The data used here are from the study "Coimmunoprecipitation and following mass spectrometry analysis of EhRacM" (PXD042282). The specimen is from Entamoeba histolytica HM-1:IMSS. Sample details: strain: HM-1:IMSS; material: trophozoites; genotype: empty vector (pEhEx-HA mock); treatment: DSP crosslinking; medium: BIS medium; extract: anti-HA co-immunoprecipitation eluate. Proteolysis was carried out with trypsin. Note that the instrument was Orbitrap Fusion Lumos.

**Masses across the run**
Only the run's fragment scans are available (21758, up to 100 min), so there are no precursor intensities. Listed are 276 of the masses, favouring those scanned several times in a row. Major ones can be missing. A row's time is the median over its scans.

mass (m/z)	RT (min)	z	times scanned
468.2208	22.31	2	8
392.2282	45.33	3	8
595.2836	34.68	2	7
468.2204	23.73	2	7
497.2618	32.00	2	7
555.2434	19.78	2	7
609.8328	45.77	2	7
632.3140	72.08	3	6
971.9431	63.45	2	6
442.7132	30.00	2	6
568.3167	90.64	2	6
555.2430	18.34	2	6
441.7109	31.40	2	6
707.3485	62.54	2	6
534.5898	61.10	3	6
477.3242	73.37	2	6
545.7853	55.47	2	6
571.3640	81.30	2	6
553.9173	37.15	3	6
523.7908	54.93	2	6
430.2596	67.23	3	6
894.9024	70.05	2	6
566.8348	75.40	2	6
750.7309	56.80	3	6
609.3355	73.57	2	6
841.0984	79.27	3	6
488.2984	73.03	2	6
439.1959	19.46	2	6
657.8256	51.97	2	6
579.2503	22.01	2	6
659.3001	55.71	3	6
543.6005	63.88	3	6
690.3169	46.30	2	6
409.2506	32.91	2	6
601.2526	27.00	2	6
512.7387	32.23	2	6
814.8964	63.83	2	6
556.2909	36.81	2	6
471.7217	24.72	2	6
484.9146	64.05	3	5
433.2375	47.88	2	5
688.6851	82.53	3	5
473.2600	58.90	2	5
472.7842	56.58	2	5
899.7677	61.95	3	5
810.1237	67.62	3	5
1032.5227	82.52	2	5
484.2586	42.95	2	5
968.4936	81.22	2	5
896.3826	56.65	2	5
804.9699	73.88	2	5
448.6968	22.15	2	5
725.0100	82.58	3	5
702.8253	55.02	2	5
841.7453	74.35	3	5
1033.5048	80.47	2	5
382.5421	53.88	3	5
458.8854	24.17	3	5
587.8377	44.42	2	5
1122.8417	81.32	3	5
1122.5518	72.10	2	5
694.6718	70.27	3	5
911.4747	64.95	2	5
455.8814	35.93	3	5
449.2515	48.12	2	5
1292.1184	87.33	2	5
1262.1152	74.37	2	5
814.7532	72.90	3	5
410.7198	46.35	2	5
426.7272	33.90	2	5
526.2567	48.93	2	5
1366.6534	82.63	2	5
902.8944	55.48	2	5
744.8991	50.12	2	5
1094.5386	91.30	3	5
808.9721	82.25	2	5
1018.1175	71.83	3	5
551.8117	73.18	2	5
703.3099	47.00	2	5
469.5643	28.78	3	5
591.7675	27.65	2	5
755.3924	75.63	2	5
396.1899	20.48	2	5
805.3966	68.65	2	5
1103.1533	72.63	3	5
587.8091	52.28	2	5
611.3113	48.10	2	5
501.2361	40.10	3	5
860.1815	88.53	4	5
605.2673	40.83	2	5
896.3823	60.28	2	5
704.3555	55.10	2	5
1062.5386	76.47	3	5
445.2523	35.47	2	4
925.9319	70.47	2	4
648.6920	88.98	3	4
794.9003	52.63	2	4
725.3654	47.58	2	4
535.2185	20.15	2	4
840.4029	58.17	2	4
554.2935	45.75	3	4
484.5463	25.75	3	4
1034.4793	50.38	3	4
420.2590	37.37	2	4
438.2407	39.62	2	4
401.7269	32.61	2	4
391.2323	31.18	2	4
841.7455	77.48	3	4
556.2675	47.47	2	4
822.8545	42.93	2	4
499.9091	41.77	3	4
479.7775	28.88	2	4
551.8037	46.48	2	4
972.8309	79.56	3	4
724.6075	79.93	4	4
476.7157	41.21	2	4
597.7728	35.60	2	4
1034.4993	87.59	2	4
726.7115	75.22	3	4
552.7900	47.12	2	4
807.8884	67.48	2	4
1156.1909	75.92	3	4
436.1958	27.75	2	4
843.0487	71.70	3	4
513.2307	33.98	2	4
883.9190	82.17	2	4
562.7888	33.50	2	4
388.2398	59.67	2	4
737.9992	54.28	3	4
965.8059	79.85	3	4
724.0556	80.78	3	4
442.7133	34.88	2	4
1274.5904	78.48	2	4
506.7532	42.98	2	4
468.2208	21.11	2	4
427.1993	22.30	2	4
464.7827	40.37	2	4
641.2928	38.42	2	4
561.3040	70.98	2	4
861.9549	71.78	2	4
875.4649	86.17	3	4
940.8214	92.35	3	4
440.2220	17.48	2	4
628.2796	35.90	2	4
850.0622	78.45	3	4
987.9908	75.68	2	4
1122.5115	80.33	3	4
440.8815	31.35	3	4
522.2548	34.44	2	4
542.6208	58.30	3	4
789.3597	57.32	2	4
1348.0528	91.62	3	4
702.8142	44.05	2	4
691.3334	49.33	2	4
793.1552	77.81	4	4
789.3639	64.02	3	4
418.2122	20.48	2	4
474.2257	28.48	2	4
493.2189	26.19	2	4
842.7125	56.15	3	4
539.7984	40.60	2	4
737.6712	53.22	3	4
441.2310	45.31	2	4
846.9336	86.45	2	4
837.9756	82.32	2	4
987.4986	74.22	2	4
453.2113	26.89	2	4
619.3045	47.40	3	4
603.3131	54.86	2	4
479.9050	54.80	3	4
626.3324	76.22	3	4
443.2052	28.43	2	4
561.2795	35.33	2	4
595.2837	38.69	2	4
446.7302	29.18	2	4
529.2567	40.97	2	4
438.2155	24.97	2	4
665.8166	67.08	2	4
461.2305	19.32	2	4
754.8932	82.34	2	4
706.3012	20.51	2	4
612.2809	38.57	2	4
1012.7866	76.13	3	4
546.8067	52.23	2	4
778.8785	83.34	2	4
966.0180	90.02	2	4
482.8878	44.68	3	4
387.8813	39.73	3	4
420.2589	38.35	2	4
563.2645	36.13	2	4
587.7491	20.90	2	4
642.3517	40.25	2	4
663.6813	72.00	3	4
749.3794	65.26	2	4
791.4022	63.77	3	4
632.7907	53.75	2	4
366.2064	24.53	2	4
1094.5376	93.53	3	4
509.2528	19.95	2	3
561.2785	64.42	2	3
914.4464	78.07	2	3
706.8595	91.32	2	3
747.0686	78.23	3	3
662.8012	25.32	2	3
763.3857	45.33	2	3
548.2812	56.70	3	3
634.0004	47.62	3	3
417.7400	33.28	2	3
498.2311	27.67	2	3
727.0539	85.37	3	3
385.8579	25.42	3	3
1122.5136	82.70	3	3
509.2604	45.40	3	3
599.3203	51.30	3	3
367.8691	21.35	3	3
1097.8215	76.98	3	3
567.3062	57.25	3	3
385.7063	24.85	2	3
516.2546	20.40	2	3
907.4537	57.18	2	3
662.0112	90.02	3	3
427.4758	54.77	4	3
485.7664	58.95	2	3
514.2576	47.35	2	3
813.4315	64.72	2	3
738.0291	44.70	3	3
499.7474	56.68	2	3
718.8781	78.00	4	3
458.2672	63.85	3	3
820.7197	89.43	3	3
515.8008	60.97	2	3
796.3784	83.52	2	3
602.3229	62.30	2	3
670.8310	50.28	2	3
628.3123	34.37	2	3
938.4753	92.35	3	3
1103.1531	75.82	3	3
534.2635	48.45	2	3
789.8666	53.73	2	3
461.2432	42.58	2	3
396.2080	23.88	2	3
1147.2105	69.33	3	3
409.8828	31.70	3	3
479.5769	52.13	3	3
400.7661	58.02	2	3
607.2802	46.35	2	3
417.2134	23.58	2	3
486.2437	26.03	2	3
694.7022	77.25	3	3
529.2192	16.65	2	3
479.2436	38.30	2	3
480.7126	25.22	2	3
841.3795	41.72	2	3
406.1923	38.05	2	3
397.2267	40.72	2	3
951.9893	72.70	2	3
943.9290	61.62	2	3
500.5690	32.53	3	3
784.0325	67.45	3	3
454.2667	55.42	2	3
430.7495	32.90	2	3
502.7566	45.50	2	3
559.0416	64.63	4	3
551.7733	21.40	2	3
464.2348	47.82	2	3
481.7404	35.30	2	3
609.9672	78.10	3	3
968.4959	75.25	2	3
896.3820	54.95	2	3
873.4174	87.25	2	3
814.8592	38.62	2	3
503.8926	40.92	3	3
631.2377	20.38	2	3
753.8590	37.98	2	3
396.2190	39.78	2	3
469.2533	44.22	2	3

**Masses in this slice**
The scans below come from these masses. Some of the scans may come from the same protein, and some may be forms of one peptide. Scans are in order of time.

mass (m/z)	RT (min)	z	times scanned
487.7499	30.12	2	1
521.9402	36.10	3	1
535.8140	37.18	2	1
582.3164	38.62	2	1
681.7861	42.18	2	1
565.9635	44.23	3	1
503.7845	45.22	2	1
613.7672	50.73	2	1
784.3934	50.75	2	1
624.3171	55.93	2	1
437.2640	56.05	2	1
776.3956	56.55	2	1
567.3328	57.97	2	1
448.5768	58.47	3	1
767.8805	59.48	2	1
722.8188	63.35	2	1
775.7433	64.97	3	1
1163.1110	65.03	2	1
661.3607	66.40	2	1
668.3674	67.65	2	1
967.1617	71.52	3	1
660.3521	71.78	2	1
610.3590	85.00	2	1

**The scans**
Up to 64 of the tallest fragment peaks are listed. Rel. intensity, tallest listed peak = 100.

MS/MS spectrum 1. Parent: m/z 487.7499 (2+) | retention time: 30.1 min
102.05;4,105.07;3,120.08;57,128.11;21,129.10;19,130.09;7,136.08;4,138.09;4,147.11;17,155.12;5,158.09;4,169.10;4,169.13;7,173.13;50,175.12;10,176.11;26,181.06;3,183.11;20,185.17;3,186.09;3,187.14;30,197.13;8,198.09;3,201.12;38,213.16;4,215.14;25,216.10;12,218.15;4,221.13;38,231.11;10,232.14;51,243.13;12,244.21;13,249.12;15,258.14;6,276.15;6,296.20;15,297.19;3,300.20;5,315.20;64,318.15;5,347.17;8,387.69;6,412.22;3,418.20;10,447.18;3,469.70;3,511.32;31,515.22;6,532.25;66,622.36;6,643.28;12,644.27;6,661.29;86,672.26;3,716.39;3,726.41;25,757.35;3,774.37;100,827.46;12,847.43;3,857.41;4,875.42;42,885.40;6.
Best hit: VTLENADGR (confidence 0.99)
Marked peaks:
175.12 y_1
232.14 y_2
347.17 y_3
418.20 y_4
532.25 y_5
661.29 y_6
774.37 y_7
387.69 y_7 2+
875.42 y_8
201.12 b_2
158.09 y_1-NH3
515.22 y_5-NH3
643.28 y_6-H2O
644.27 y_6-NH3
757.35 y_7-NH3
857.41 y_8-H2O
183.11 b_2-H2O
296.20 b_3-H2O
173.13 a_2
187.14 internal-TL-CO
197.13 internal-TL-H2O
215.14 internal-TL
243.13 internal-LE
102.05 imm. E
Looks chimeric with: FTSQPVPAK/2 at m/z 487.77, with y_1 147.11, y_2 218.15, b_2 249.12, y_3 315.20, y_5 511.32, y_7 726.41, y_8 827.46

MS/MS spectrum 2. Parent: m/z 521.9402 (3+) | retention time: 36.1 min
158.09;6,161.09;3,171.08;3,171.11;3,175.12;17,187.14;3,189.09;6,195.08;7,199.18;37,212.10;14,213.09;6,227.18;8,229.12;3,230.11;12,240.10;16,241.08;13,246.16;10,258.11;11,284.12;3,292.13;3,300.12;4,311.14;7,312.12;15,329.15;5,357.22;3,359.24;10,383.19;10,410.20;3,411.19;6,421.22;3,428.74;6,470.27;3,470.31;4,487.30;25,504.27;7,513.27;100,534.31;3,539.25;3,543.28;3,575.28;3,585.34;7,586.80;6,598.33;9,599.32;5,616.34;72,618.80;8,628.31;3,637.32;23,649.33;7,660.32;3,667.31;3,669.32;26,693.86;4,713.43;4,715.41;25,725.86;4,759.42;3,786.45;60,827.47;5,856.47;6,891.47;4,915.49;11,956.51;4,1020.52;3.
Best hit: IITSEENKDIVM(ox)R (confidence 0.99)
Marked peaks:
175.12 y_1
421.22 y_3
649.33 y_5
891.47 y_7
1020.52 y_8
575.28 y_9 2+
618.80 y_10 2+
669.32 y_11 2+
725.86 y_12 2+
227.18 b_2
158.09 y_1-NH3
357.22 y_3-CH4SO
470.31 y_4-CH4SO
585.34 y_5-CH4SO
713.43 y_6-CH4SO
759.42 y_6-H2O
827.47 y_7-CH4SO
956.51 y_8-CH4SO
543.28 y_9-CH4SO 2+
586.80 y_10-CH4SO 2+
637.32 y_11-CH4SO 2+
660.32 y_11-H2O 2+
693.86 y_12-CH4SO 2+
199.18 a_2
Looks chimeric with: QEAVEQLAR/2 at m/z 522.28, with y_2 246.16, b_2 258.11, b_3 329.15, y_3 359.24, y_4 487.30, y_5 616.34, y_6 715.41, y_7 786.45, y_8 915.49

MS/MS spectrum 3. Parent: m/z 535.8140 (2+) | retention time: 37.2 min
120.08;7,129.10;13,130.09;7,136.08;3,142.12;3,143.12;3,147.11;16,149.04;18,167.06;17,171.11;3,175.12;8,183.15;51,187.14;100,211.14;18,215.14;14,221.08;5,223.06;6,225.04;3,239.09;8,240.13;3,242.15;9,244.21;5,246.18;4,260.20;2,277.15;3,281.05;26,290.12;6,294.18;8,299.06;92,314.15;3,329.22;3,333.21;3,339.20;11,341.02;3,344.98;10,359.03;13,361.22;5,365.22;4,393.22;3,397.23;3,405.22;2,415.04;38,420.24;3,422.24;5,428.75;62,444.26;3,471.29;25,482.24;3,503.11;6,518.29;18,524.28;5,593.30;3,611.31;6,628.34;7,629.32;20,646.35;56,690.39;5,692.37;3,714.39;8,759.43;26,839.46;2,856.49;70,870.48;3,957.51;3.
Best hit: TIPIQGQSVK (confidence 0.99)
Marked peaks:
147.11 y_1
246.18 y_2
333.21 y_3
518.29 y_5
646.35 y_6
759.43 y_7
856.49 y_8
428.75 y_8 2+
215.14 b_2
129.10 y_1-H2O
130.09 y_1-NH3
628.34 y_6-H2O
629.32 y_6-NH3
839.46 y_8-NH3
420.24 y_8-NH3 2+
294.18 b_3-H2O
187.14 a_2
183.15 internal-IP-CO
211.14 internal-IP
242.15 internal-IQ
314.15 internal-QGQ
339.20 internal-PIQ
524.28 internal-PIQGQ
611.31 internal-PIQGQS

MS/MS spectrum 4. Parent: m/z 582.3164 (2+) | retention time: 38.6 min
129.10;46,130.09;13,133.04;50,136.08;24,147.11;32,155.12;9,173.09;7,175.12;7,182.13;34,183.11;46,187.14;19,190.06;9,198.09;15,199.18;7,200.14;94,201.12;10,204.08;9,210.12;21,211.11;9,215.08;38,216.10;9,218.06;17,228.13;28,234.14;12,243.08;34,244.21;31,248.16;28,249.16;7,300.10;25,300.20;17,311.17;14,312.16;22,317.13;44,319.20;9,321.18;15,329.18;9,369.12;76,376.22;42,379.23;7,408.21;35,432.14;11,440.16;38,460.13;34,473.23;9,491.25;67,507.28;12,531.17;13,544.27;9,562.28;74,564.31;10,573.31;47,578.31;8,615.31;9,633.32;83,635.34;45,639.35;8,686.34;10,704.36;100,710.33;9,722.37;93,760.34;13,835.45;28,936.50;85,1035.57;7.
Best hit: QVTLSGAVSSSK (confidence 0.99)
Marked peaks:
147.11 y_1
234.14 y_2
321.18 y_3
408.21 y_4
507.28 y_5
578.31 y_6
635.34 y_7
722.37 y_8
835.45 y_9
936.50 y_10
1035.57 y_11
228.13 b_2
329.18 b_3
129.10 y_1-H2O
130.09 y_1-NH3
704.36 y_8-H2O
210.12 b_2-H2O
211.11 b_2-NH3
311.17 b_3-H2O
312.16 b_3-NH3
639.35 b_7-H2O
200.14 a_2
573.31 precursor-H2O 2+
183.11 internal-VT-H2O
198.09 internal-SGA-H2O
201.12 internal-VT
216.10 internal-SGA

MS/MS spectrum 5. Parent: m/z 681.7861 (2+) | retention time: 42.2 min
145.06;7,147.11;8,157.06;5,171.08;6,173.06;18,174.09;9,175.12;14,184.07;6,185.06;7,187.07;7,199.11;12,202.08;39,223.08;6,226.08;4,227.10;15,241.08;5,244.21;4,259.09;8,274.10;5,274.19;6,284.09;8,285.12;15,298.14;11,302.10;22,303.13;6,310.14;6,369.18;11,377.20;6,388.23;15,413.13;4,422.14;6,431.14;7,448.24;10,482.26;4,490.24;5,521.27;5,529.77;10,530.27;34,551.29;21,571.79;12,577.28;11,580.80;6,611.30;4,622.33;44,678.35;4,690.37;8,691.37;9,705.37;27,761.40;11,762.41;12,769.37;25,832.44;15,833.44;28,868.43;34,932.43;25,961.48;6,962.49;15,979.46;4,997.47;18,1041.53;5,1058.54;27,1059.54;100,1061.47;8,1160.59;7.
Best hit: DGEEYM(ox)AYNVR (confidence 0.99)
Marked peaks:
175.12 y_1
274.19 y_2
388.23 y_3
551.29 y_4
622.33 y_5
769.37 y_6
932.43 y_7
1061.47 y_8
173.06 b_2
302.10 b_3
431.14 b_4
705.37 y_6-CH4SO
868.43 y_7-CH4SO
997.47 y_8-CH4SO
284.09 b_3-H2O
413.13 b_4-H2O
145.06 a_2
274.10 a_3
Looks chimeric with: NSTPEAAIEATEK/2 at m/z 680.83, with y_1 147.11, b_2 202.08, b_3 303.13, y_3 377.20, y_4 448.24, y_5 577.28, y_6 690.37, y_7 761.40, y_8 832.44, y_9 961.48, y_10 1058.54

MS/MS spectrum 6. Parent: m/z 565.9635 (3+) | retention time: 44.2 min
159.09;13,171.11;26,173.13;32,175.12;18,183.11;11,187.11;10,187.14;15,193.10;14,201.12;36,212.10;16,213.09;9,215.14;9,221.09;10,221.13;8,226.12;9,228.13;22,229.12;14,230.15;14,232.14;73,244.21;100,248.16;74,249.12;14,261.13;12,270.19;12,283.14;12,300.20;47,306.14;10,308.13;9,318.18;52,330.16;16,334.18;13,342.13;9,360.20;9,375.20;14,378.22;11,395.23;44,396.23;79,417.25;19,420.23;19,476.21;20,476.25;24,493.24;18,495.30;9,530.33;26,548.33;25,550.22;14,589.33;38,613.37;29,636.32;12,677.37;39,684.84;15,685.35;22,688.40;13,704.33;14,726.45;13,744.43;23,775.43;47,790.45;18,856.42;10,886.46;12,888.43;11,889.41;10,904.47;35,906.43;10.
Best hit: KYSNPNTTIM(ox)LVGNK (confidence 0.99)
Marked peaks:
318.18 y_3
417.25 y_4
530.33 y_5
677.37 y_6
790.45 y_7
493.24 b_4
704.33 b_6
906.43 b_8
613.37 y_6-CH4SO
726.45 y_7-CH4SO
476.21 b_4-NH3
888.43 b_8-H2O
889.41 b_8-NH3
Looks chimeric with: GAVESVLTGNGK/2 at m/z 566.30, with b_3 228.13, y_4 375.20, y_6 589.33, y_7 688.40, y_8 775.43, y_9 904.47

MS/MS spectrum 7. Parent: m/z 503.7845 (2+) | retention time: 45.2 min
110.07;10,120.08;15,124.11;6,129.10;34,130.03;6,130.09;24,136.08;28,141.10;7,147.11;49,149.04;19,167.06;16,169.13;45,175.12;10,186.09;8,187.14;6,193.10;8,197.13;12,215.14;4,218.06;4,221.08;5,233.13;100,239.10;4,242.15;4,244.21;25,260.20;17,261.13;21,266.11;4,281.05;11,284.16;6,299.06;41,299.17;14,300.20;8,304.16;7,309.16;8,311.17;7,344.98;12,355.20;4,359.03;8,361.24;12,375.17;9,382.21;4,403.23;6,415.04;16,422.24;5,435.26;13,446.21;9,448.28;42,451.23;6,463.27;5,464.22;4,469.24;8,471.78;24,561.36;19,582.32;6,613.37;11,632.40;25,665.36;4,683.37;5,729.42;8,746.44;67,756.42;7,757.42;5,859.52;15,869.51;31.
Best hit: M(ox)LNAISTIK (confidence 0.99)
Marked peaks:
147.11 y_1
260.20 y_2
361.24 y_3
448.28 y_4
561.36 y_5
632.40 y_6
746.44 y_7
859.52 y_8
261.13 b_2
375.17 b_3
446.21 b_4
129.10 y_1-H2O
130.09 y_1-NH3
729.42 y_7-NH3
197.13 b_2-CH4SO
311.17 b_3-CH4SO
382.21 b_4-CH4SO
582.32 b_6-CH4SO
683.37 b_7-CH4SO
233.13 a_2
471.78 precursor-CH4SO 2+
186.09 internal-NA
187.14 internal-TI-CO
215.14 internal-TI
299.17 internal-LNA

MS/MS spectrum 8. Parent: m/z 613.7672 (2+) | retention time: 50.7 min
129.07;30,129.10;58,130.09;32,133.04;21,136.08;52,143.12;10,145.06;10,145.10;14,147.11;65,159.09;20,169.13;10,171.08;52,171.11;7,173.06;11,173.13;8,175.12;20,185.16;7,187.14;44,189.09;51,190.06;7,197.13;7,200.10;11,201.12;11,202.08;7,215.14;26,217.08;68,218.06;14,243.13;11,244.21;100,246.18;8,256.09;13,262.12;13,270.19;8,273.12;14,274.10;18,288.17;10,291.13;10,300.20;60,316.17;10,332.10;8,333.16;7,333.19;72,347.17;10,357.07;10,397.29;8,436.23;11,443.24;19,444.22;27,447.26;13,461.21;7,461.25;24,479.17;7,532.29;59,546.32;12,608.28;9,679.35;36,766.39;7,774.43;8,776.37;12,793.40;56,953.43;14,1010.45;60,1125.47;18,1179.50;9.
Best hit: TDGC(cam)NFAQWK (confidence 0.99)
Marked peaks:
147.11 y_1
333.19 y_2
461.25 y_3
532.29 y_4
679.35 y_5
793.40 y_6
953.43 y_7
1010.45 y_8
1125.47 y_9
217.08 b_2
274.10 b_3
129.10 y_1-H2O
130.09 y_1-NH3
316.17 y_2-NH3
443.24 y_3-H2O
444.22 y_3-NH3
776.37 y_6-NH3
256.09 b_3-H2O
189.09 a_2
145.06 internal-DG-CO
173.06 internal-DG
190.06 internal-GC(cam)-CO
200.10 internal-AQ
218.06 internal-GC(cam)
262.12 internal-NF
332.10 internal-GC(cam)N
333.16 internal-NFA
347.17 internal-FAQ
461.21 internal-NFAQ
479.17 internal-GC(cam)NF
133.04 imm. C(cam)
159.09 imm. W

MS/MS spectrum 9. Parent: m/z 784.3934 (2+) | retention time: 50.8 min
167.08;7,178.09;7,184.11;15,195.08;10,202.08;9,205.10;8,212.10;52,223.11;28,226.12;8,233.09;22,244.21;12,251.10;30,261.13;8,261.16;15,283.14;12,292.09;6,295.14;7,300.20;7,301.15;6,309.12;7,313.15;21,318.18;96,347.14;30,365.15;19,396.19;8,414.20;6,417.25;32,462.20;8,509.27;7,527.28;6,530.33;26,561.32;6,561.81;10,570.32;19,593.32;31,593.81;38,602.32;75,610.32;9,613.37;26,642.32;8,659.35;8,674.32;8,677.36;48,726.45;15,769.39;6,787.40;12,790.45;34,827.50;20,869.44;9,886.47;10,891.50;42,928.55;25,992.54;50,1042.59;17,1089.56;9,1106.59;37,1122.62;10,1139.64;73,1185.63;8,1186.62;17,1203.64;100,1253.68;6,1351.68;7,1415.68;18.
Relative to scan 6, the neutral mass is about 128.10 Da lighter. Recurring here: that scan's y_3, y_4, y_5, y_6 and y_7. Moved by the same mass: scan 6's b_4 to 365.15 (b_3 here).
Best hit: YSNPNTTIM(ox)LVGNK (confidence 0.99)
Marked peaks:
261.16 y_2
318.18 y_3
417.25 y_4
530.33 y_5
677.36 y_6
790.45 y_7
891.50 y_8
992.54 y_9
1106.59 y_10
1203.64 y_11
602.32 y_11 2+
659.35 y_12 2+
251.10 b_2
365.15 b_3
462.20 b_4
301.15 y_3-NH3
613.37 y_6-CH4SO
726.45 y_7-CH4SO
827.50 y_8-CH4SO
928.55 y_9-CH4SO
1042.59 y_10-CH4SO
1089.56 y_10-NH3
1139.64 y_11-CH4SO
1185.63 y_11-H2O
1186.62 y_11-NH3
570.32 y_11-CH4SO 2+
593.32 y_11-H2O 2+
593.81 y_11-NH3 2+
1253.68 y_12-CH4SO
233.09 b_2-H2O
347.14 b_3-H2O
223.11 a_2
184.11 internal-NP-CO
202.08 internal-SN
212.10 internal-NP
261.13 internal-IM(ox)
295.14 internal-PNT-H2O
313.15 internal-PNT
414.20 internal-PNTT
527.28 internal-PNTTI
674.32 internal-PNTTIM(ox)

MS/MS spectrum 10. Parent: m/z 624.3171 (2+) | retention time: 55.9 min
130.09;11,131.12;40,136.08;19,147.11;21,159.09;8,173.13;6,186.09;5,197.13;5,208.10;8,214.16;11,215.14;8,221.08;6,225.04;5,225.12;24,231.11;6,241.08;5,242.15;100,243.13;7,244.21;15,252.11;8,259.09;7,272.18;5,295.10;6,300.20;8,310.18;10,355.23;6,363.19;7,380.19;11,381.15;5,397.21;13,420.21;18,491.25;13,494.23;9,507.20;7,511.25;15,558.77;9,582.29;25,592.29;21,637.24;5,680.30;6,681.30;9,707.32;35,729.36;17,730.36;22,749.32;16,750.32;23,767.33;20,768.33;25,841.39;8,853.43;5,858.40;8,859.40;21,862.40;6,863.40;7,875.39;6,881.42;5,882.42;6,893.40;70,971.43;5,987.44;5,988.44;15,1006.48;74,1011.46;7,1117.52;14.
Best hit: LQIWDTAGSEK (confidence 0.99)
Marked peaks:
147.11 y_1
363.19 y_3
420.21 y_4
491.25 y_5
592.29 y_6
707.32 y_7
893.40 y_8
1006.48 y_9
242.15 b_2
355.23 b_3
130.09 y_1-NH3
875.39 y_8-H2O
1117.52 y_10-NH3
558.77 y_10-H2O 2+
225.12 b_2-NH3
214.16 a_2
159.09 imm. W
Looks chimeric with: IEHNEGSLEEFANSYK/3 at m/z 622.96, with b_2 243.13, y_2 310.18, b_3 380.19, y_3 397.21, b_4 494.23, y_4 511.25, y_5 582.29, b_6 680.30, y_6 729.36, b_7 767.33, y_7 858.40, y_8 987.44

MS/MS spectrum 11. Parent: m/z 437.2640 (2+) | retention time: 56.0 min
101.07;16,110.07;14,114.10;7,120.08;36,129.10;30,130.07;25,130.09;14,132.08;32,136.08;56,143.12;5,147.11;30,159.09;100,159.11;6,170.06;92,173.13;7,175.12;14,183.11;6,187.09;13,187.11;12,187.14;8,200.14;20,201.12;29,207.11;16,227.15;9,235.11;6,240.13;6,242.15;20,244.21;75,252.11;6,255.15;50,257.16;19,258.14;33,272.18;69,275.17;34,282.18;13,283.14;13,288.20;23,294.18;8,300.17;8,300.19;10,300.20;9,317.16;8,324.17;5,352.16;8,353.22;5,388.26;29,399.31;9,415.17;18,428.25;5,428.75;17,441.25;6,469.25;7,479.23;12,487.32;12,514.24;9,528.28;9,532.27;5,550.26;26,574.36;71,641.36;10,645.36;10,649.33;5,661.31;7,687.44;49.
Best hit: WLSVIQK (confidence 0.99)
Marked peaks:
147.11 y_1
275.17 y_2
388.26 y_3
487.32 y_4
574.36 y_5
687.44 y_6
300.17 b_2
129.10 y_1-H2O
130.09 y_1-NH3
257.16 y_2-H2O
258.14 y_2-NH3
272.18 a_2
428.75 precursor-NH3 2+
282.18 internal-LSV-H2O
300.19 internal-LSV
428.25 internal-SVIQ
101.07 imm. Q
159.09 imm. W

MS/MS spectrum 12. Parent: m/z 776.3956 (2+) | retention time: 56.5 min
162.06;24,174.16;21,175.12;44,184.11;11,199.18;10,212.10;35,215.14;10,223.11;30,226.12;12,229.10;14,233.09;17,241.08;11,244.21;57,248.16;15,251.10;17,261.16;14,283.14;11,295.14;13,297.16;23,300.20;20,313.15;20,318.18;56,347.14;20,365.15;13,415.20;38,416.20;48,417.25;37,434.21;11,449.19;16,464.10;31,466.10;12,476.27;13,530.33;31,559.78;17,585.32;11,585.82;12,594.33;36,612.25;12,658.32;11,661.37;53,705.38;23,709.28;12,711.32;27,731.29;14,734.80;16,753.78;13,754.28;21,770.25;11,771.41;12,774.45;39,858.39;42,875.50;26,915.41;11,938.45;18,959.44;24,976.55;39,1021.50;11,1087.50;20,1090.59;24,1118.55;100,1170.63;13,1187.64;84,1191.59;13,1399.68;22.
Against scan 9, the neutral mass is about 16.00 Da lighter. Recurring here: that scan's b_2, b_3, y_2, y_3, y_4 and y_5. Shifted by that mass: scan 9's y_6 to 661.37, y_7 to 774.45, y_8 to 875.50, y_9 to 976.55, y_10 to 1090.59.
Best hit: YSNPNTTIMLVGNK (confidence 0.99)
Marked peaks:
261.16 y_2
318.18 y_3
417.25 y_4
530.33 y_5
661.37 y_6
774.45 y_7
875.50 y_8
976.55 y_9
1090.59 y_10
1187.64 y_11
594.33 y_11 2+
251.10 b_2
365.15 b_3
1170.63 y_11-NH3
585.32 y_11-H2O 2+
585.82 y_11-NH3 2+
233.09 b_2-H2O
347.14 b_3-H2O
223.11 a_2
295.14 internal-PNT-H2O
313.15 internal-PNT
658.32 internal-PNTTIM

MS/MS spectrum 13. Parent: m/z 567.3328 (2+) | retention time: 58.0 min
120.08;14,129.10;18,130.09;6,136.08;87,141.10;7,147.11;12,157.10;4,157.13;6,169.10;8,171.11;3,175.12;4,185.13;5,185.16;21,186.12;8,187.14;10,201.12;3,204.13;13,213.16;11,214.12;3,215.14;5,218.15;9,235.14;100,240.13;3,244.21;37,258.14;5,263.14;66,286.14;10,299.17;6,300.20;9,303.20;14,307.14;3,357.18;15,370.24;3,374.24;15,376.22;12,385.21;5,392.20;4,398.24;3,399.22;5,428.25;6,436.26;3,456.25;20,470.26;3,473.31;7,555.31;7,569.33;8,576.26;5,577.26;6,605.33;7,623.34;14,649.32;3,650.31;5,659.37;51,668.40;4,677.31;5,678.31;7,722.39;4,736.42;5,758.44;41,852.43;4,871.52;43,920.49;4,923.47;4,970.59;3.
Best hit: YVIVGEVAVGK (confidence 0.99)
Marked peaks:
147.11 y_1
204.13 y_2
303.20 y_3
374.24 y_4
473.31 y_5
659.37 y_7
758.44 y_8
871.52 y_9
970.59 y_10
263.14 b_2
376.22 b_3
129.10 y_1-H2O
130.09 y_1-NH3
186.12 y_2-H2O
235.14 a_2
157.10 internal-VG
171.11 internal-VA
185.16 internal-VI-CO
213.16 internal-VI
286.14 internal-VGE
357.18 internal-GEVA
385.21 internal-VGEV
399.22 internal-IVGE
136.08 imm. Y

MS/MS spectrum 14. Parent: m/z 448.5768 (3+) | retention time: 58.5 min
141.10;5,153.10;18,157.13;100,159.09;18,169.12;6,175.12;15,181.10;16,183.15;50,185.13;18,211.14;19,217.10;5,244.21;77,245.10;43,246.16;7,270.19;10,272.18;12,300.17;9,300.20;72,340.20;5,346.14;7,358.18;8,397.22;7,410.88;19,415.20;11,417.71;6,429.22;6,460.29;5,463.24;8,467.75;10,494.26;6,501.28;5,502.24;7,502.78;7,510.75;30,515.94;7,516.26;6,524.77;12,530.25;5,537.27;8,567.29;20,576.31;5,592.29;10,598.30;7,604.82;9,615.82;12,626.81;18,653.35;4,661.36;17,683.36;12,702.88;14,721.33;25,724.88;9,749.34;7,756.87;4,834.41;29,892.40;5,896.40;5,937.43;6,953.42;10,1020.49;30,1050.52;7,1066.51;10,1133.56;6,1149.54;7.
Best hit: IPIWLEEC(cam)RK (confidence 0.99)
Marked peaks:
463.24 y_3
592.29 y_4
721.33 y_5
834.41 y_6
417.71 y_6 2+
1020.49 y_7
510.75 y_7 2+
567.29 y_8 2+
615.82 y_9 2+
410.88 y_9 3+
211.14 b_2
502.24 y_7-NH3 2+
183.15 a_2
397.22 internal-PIW
429.22 internal-WLE
159.09 imm. W

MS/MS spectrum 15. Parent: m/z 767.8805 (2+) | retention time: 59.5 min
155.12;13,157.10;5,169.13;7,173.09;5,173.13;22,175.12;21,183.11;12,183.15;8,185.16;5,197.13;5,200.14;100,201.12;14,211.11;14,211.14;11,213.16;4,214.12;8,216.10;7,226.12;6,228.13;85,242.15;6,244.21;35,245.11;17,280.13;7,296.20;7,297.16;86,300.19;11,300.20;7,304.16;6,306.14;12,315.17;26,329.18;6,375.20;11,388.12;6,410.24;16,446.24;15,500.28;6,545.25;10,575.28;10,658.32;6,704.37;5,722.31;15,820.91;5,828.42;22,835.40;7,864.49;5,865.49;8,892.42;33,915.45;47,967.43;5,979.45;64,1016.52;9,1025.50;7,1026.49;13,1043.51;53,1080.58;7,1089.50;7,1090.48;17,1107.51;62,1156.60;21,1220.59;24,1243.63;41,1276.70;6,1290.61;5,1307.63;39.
Best hit: NLSIQSGLM(ox)EAAER (confidence 0.99)
Marked peaks:
175.12 y_1
304.16 y_2
375.20 y_3
446.24 y_4
575.28 y_5
722.31 y_6
835.40 y_7
892.42 y_8
979.45 y_9
1107.51 y_10
1220.59 y_11
1307.63 y_12
228.13 b_2
315.17 b_3
658.32 y_6-CH4SO
828.42 y_8-CH4SO
915.45 y_9-CH4SO
1043.51 y_10-CH4SO
1089.50 y_10-H2O
1090.48 y_10-NH3
545.25 y_10-H2O 2+
1156.60 y_11-CH4SO
1243.63 y_12-CH4SO
1290.61 y_12-NH3
211.11 b_2-NH3
297.16 b_3-H2O
410.24 b_4-H2O
200.14 a_2
173.13 internal-LS-CO
183.11 internal-LS-H2O
201.12 internal-LS
216.10 internal-QS
242.15 internal-IQ
329.18 internal-SIQ

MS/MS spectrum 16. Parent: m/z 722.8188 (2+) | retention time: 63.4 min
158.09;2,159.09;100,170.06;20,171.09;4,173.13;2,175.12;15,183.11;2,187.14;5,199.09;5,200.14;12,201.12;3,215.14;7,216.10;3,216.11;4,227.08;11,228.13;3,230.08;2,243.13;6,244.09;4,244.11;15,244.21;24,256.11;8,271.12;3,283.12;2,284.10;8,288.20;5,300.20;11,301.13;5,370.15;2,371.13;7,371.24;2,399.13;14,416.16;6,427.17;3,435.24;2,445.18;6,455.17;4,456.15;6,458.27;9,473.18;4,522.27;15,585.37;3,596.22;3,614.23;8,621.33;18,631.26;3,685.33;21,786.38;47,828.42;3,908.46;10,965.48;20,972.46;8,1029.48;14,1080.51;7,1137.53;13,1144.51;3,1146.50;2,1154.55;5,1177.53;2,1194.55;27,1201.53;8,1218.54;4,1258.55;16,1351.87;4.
Best hit: WGGDGWTYSM(ox)IR (confidence 0.99)
Marked peaks:
175.12 y_1
288.20 y_2
435.24 y_3
522.27 y_4
685.33 y_5
786.38 y_6
972.46 y_7
1029.48 y_8
1144.51 y_9
1201.53 y_10
1258.55 y_11
244.11 b_2
301.13 b_3
416.16 b_4
473.18 b_5
158.09 y_1-NH3
371.24 y_3-CH4SO
458.27 y_4-CH4SO
621.33 y_5-CH4SO
908.46 y_7-CH4SO
965.48 y_8-CH4SO
1080.51 y_9-CH4SO
1137.53 y_10-CH4SO
1194.55 y_11-CH4SO
455.17 b_5-H2O
216.11 a_2
445.18 a_5
230.08 internal-GGD
159.09 imm. W

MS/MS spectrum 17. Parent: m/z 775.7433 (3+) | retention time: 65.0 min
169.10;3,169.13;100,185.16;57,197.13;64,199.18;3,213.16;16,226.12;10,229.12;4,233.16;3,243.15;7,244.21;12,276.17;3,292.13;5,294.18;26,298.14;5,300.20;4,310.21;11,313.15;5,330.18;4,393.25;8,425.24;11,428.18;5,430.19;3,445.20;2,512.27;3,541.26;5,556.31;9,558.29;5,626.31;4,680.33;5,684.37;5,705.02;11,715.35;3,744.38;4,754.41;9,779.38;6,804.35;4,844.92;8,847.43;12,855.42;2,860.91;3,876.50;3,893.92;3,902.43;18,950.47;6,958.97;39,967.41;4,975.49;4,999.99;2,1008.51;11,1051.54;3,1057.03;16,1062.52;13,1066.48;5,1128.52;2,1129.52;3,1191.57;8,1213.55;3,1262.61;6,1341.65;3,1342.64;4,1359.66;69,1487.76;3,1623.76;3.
Best hit: VIPVIDSNKPAESQYQYVFK (confidence 0.99)
Marked peaks:
294.18 y_2
393.25 y_3
197.13 y_3 2+
556.31 y_4
684.37 y_5
847.43 y_6
975.49 y_7
1062.52 y_8
1191.57 y_9
1262.61 y_10
1359.66 y_11
680.33 y_11 2+
1487.76 y_12
744.38 y_12 2+
844.92 y_14 2+
902.43 y_15 2+
958.97 y_16 2+
1008.51 y_17 2+
1057.03 y_18 2+
705.02 y_18 3+
213.16 b_2
310.21 b_3
276.17 y_2-H2O
1341.65 y_11-H2O
1342.64 y_11-NH3
893.92 y_15-NH3 2+
999.99 y_17-NH3 2+
185.16 a_2
169.10 internal-PA
229.12 internal-ID
243.15 internal-NK
292.13 internal-QY
298.14 internal-PAE
330.18 internal-SNK
425.24 internal-PVID
430.19 internal-IDSN
445.20 internal-DSNK
512.27 internal-PVIDS
626.31 internal-PVIDSN

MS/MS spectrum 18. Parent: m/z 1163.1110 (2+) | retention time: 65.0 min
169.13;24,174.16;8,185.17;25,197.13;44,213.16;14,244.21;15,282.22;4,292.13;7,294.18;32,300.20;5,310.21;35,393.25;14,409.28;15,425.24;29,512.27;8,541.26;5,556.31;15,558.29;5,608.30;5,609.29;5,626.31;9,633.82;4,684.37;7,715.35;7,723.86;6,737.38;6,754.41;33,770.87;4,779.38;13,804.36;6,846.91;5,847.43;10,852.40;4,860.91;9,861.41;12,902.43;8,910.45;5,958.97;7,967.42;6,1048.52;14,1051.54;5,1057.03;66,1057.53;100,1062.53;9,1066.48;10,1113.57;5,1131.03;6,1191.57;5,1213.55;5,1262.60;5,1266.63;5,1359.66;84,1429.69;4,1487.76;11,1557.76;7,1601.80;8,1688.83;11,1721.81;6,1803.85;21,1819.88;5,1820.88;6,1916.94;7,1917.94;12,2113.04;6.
Same neutral mass as scan 17, at another charge and at about the same time. The peaks in common include that scan's y_8, y_9, y_10, y_11, y_12, y_15 2+, y_16 2+ and y_18 2+.
Best hit: VIPVIDSNKPAESQYQYVFK (confidence 0.99)
Marked peaks:
294.18 y_2
393.25 y_3
556.31 y_4
684.37 y_5
847.43 y_6
1062.53 y_8
1191.57 y_9
1262.60 y_10
1359.66 y_11
1487.76 y_12
1601.80 y_13
1688.83 y_14
1803.85 y_15
902.43 y_15 2+
1916.94 y_16
958.97 y_16 2+
1057.03 y_18 2+
1113.57 y_19 2+
213.16 b_2
310.21 b_3
409.28 b_4
1048.52 y_18-NH3 2+
185.17 a_2
282.22 a_3
169.13 internal-PV-CO
197.13 internal-PV
292.13 internal-QY
425.24 internal-PVID
512.27 internal-PVIDS
626.31 internal-PVIDSN
1057.53 y_18 2+ M+1
1917.94 y_16 M+1

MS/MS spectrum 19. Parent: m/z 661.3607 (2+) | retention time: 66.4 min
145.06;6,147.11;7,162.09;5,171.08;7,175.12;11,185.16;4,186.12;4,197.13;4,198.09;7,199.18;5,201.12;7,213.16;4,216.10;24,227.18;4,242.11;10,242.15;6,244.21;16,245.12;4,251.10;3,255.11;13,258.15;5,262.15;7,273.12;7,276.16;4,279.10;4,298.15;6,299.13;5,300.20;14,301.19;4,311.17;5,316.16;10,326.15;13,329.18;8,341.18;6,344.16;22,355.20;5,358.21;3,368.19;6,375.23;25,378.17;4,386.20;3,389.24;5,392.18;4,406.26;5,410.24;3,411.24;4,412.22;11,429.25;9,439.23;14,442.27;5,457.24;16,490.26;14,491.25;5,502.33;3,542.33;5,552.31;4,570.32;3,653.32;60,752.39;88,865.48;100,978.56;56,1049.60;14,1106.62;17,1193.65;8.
Best hit: GASGALLVYDISR (confidence 0.99)
Marked peaks:
175.12 y_1
262.15 y_2
375.23 y_3
490.26 y_4
653.32 y_5
752.39 y_6
865.48 y_7
978.56 y_8
1049.60 y_9
1106.62 y_10
1193.65 y_11
216.10 b_3
273.12 b_4
344.16 b_5
457.24 b_6
570.32 b_7
245.12 y_2-NH3
358.21 y_3-NH3
198.09 b_3-H2O
255.11 b_4-H2O
326.15 b_5-H2O
439.23 b_6-H2O
552.31 b_7-H2O
316.16 a_5
429.25 a_6
542.33 a_7
145.06 internal-SG
185.16 internal-LV-CO
199.18 internal-LL-CO
201.12 internal-IS
213.16 internal-LV
227.18 internal-LL
242.15 internal-GAL
251.10 internal-YD-CO
279.10 internal-YD
329.18 internal-SGAL
378.17 internal-VYD
392.18 internal-YDI
491.25 internal-LVYD

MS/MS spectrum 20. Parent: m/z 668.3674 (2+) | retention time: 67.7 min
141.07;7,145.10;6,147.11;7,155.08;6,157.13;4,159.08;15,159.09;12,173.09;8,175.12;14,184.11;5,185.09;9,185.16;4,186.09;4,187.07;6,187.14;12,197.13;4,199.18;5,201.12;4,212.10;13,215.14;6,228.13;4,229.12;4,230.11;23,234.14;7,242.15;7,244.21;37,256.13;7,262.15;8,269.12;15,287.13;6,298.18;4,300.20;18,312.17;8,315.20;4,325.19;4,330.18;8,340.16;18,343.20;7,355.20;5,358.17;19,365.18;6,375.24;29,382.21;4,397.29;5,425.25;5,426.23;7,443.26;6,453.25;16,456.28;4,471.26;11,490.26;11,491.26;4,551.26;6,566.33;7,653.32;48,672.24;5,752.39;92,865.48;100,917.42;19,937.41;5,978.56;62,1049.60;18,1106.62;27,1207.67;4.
Best hit: GATGALLVYDISR (confidence 0.99)
Marked peaks:
175.12 y_1
262.15 y_2
375.24 y_3
490.26 y_4
653.32 y_5
752.39 y_6
865.48 y_7
978.56 y_8
1049.60 y_9
1106.62 y_10
1207.67 y_11
230.11 b_3
287.13 b_4
358.17 b_5
471.26 b_6
212.10 b_3-H2O
269.12 b_4-H2O
340.16 b_5-H2O
453.25 b_6-H2O
566.33 b_7-H2O
330.18 a_5
443.26 a_6
141.07 internal-TG-H2O
145.10 internal-AT-CO
155.08 internal-AT-H2O
159.08 internal-TG
173.09 internal-AT
201.12 internal-IS
229.12 internal-DI
242.15 internal-GAL
343.20 internal-TGAL

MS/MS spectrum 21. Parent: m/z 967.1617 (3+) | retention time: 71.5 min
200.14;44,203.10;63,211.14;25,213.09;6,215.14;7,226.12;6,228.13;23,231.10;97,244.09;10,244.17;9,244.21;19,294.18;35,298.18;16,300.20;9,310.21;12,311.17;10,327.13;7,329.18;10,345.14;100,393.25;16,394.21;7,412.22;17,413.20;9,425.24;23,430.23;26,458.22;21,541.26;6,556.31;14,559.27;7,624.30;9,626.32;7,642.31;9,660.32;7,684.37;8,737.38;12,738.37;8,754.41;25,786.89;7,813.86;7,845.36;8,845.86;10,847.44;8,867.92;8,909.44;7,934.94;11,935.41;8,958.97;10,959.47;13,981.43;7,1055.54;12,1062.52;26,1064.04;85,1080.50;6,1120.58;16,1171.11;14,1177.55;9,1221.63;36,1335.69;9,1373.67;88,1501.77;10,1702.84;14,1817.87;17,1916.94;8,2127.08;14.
Best hit: TENITTLPIVDSNKPVDSQYQYVFK (confidence 0.99)
Marked peaks:
294.18 y_2
393.25 y_3
556.31 y_4
684.37 y_5
847.44 y_6
1062.52 y_8
1177.55 y_9
1373.67 y_11
1501.77 y_12
1702.84 y_14
1817.87 y_15
909.44 y_15 2+
1916.94 y_16
958.97 y_16 2+
2127.08 y_18
1064.04 y_18 2+
1120.58 y_19 2+
1171.11 y_20 2+
1221.63 y_21 2+
231.10 b_2
345.14 b_3
458.22 b_4
559.27 b_5
660.32 b_6
1055.54 y_18-NH3 2+
213.09 b_2-H2O
327.13 b_3-H2O
541.26 b_5-H2O
642.31 b_6-H2O
203.10 a_2
430.23 a_4
200.14 internal-NI-CO
211.14 internal-LP
215.14 internal-IT
228.13 internal-NI
244.09 internal-EN
310.21 internal-PIV
311.17 internal-NIT-H2O
329.18 internal-NIT
425.24 internal-PIVD
626.32 internal-PIVDSN
959.47 y_16 2+ M+1

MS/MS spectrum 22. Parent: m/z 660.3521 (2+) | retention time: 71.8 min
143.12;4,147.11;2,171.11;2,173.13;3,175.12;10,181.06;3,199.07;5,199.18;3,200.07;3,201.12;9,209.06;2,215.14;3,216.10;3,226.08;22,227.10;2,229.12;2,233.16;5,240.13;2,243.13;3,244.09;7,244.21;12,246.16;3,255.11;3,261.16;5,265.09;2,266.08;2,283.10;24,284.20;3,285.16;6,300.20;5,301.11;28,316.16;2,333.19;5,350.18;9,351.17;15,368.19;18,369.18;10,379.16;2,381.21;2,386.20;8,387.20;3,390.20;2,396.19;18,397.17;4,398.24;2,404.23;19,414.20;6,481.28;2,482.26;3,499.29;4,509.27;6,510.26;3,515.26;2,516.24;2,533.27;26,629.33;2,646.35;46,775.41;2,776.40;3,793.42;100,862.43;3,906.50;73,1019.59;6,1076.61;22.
Best hit: ENGLLFLEASAR (confidence 0.99)
Marked peaks:
175.12 y_1
246.16 y_2
333.19 y_3
404.23 y_4
533.27 y_5
646.35 y_6
793.42 y_7
906.50 y_8
1019.59 y_9
1076.61 y_10
244.09 b_2
301.11 b_3
414.20 b_4
316.16 y_3-NH3
387.20 y_4-NH3
515.26 y_5-H2O
516.24 y_5-NH3
629.33 y_6-NH3
775.41 y_7-H2O
226.08 b_2-H2O
283.10 b_3-H2O
396.19 b_4-H2O
509.27 b_5-H2O
510.26 b_5-NH3
216.10 a_2
386.20 a_4
143.12 internal-GL-CO
171.11 internal-GL
215.14 internal-LE-CO
233.16 internal-LF-CO
243.13 internal-LE
261.16 internal-LF
284.20 internal-GLL
285.16 internal-NGL
390.20 internal-FLE
398.24 internal-NGLL

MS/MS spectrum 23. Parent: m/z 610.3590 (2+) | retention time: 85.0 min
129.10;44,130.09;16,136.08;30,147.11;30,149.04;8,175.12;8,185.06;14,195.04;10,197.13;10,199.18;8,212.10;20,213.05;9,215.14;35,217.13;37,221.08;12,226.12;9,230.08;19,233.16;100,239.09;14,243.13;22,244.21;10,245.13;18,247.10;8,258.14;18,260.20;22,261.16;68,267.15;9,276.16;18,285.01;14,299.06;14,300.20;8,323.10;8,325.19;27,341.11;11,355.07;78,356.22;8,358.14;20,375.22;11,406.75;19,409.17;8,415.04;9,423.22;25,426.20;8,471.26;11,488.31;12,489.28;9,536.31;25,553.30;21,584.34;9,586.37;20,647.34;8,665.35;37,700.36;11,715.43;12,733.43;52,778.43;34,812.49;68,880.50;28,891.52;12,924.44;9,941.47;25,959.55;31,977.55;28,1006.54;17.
Best hit: IFFPNIIDLK (confidence 0.99)
Marked peaks:
147.11 y_1
260.20 y_2
375.22 y_3
488.31 y_4
715.43 y_6
812.49 y_7
406.75 y_7 2+
959.55 y_8
261.16 b_2
129.10 y_1-H2O
130.09 y_1-NH3
233.16 a_2
325.19 internal-PNI
553.30 internal-PNIID
Looks chimeric with: DNQLLNKDILELFEK/3 at m/z 611.33, with b_2 230.08, y_2 276.16, b_3 358.14, y_3 423.22, y_4 536.31, y_5 665.35, y_6 778.43, y_7 891.52, b_8 941.47, y_8 1006.54

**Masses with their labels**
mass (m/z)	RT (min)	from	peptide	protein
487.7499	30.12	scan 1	VTLENADGR	a variant or close relative of Rab family GTPase (A0A8U0WPX5)
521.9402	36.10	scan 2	IITSEENKDIVM(ox)R	DSBA-like thioredoxin domain-containing protein (C4M817)
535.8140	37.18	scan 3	TIPIQGQSVK	Rab family GTPase (A0A8U0WPX5)
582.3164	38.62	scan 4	QVTLSGAVSSSK	DSBA-like thioredoxin domain-containing protein (C4M817)
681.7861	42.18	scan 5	DGEEYM(ox)AYNVR	DSBA-like thioredoxin domain-containing protein (C4M817)
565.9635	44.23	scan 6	KYSNPNTTIM(ox)LVGNK	Rab family GTPase (A0A8U0WPX5)
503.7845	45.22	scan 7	M(ox)LNAISTIK	DSBA-like thioredoxin domain-containing protein (C4M817)
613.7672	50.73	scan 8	TDGC(cam)NFAQWK	DSBA-like thioredoxin domain-containing protein (C4M817)
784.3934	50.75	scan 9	YSNPNTTIM(ox)LVGNK	Rab family GTPase (A0A8U0WPX5)
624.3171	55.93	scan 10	LQIWDTAGSEK	Rab family GTPase (A0A8U0WPX5)
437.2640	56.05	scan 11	WLSVIQK	DSBA-like thioredoxin domain-containing protein (C4M817)
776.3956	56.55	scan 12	YSNPNTTIMLVGNK	Rab family GTPase (A0A8U0WPX5)
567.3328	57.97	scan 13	YVIVGEVAVGK	Rab family GTPase (A0A8U0WPX5)
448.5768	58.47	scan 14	IPIWLEEC(cam)RK	Rab family GTPase (A0A8U0WPX5)
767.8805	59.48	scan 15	NLSIQSGLM(ox)EAAER	DSBA-like thioredoxin domain-containing protein (C4M817)
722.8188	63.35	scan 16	WGGDGWTYSM(ox)IR	DSBA-like thioredoxin domain-containing protein (C4M817)
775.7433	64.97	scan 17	VIPVIDSNKPAESQYQYVFK	Rab family GTPase (A0A8U0WPX5)
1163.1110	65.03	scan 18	VIPVIDSNKPAESQYQYVFK	Rab family GTPase (A0A8U0WPX5)
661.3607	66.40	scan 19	GASGALLVYDISR	Rab family GTPase (A0A8U0WPX5)
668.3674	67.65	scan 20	GATGALLVYDISR	a variant or close relative of Rab family GTPase (A0A8U0WPX5)
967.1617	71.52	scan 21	TENITTLPIVDSNKPVDSQYQYVFK	a variant or close relative of Rab family GTPase (A0A8U0WPX5)
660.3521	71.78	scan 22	ENGLLFLEASAR	Rab family GTPase (A0A8U0WPX5)
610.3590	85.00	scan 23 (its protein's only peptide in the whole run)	IFFPNIIDLK	poly(A)-specific ribonuclease (A0A8U0WP31) (rests on one peptide)

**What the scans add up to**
- Scans 1, 3, 6, 9, 10, 12, 13, 14, 17, 18, 19, 20, 21 and 22: 12 peptides of Rab family GTPase (EHI_067850, A0A8U0WPX5) or of its close relatives.
- Scans 2, 4, 5, 7, 8, 11, 15 and 16: 8 peptides of DSBA-like thioredoxin domain-containing protein (EHI_002140, C4M817). These scans cover residues 24-32, 52-62, 64-75, 79-88, 126-139, 150-162 and 187-205 of its 209 residues.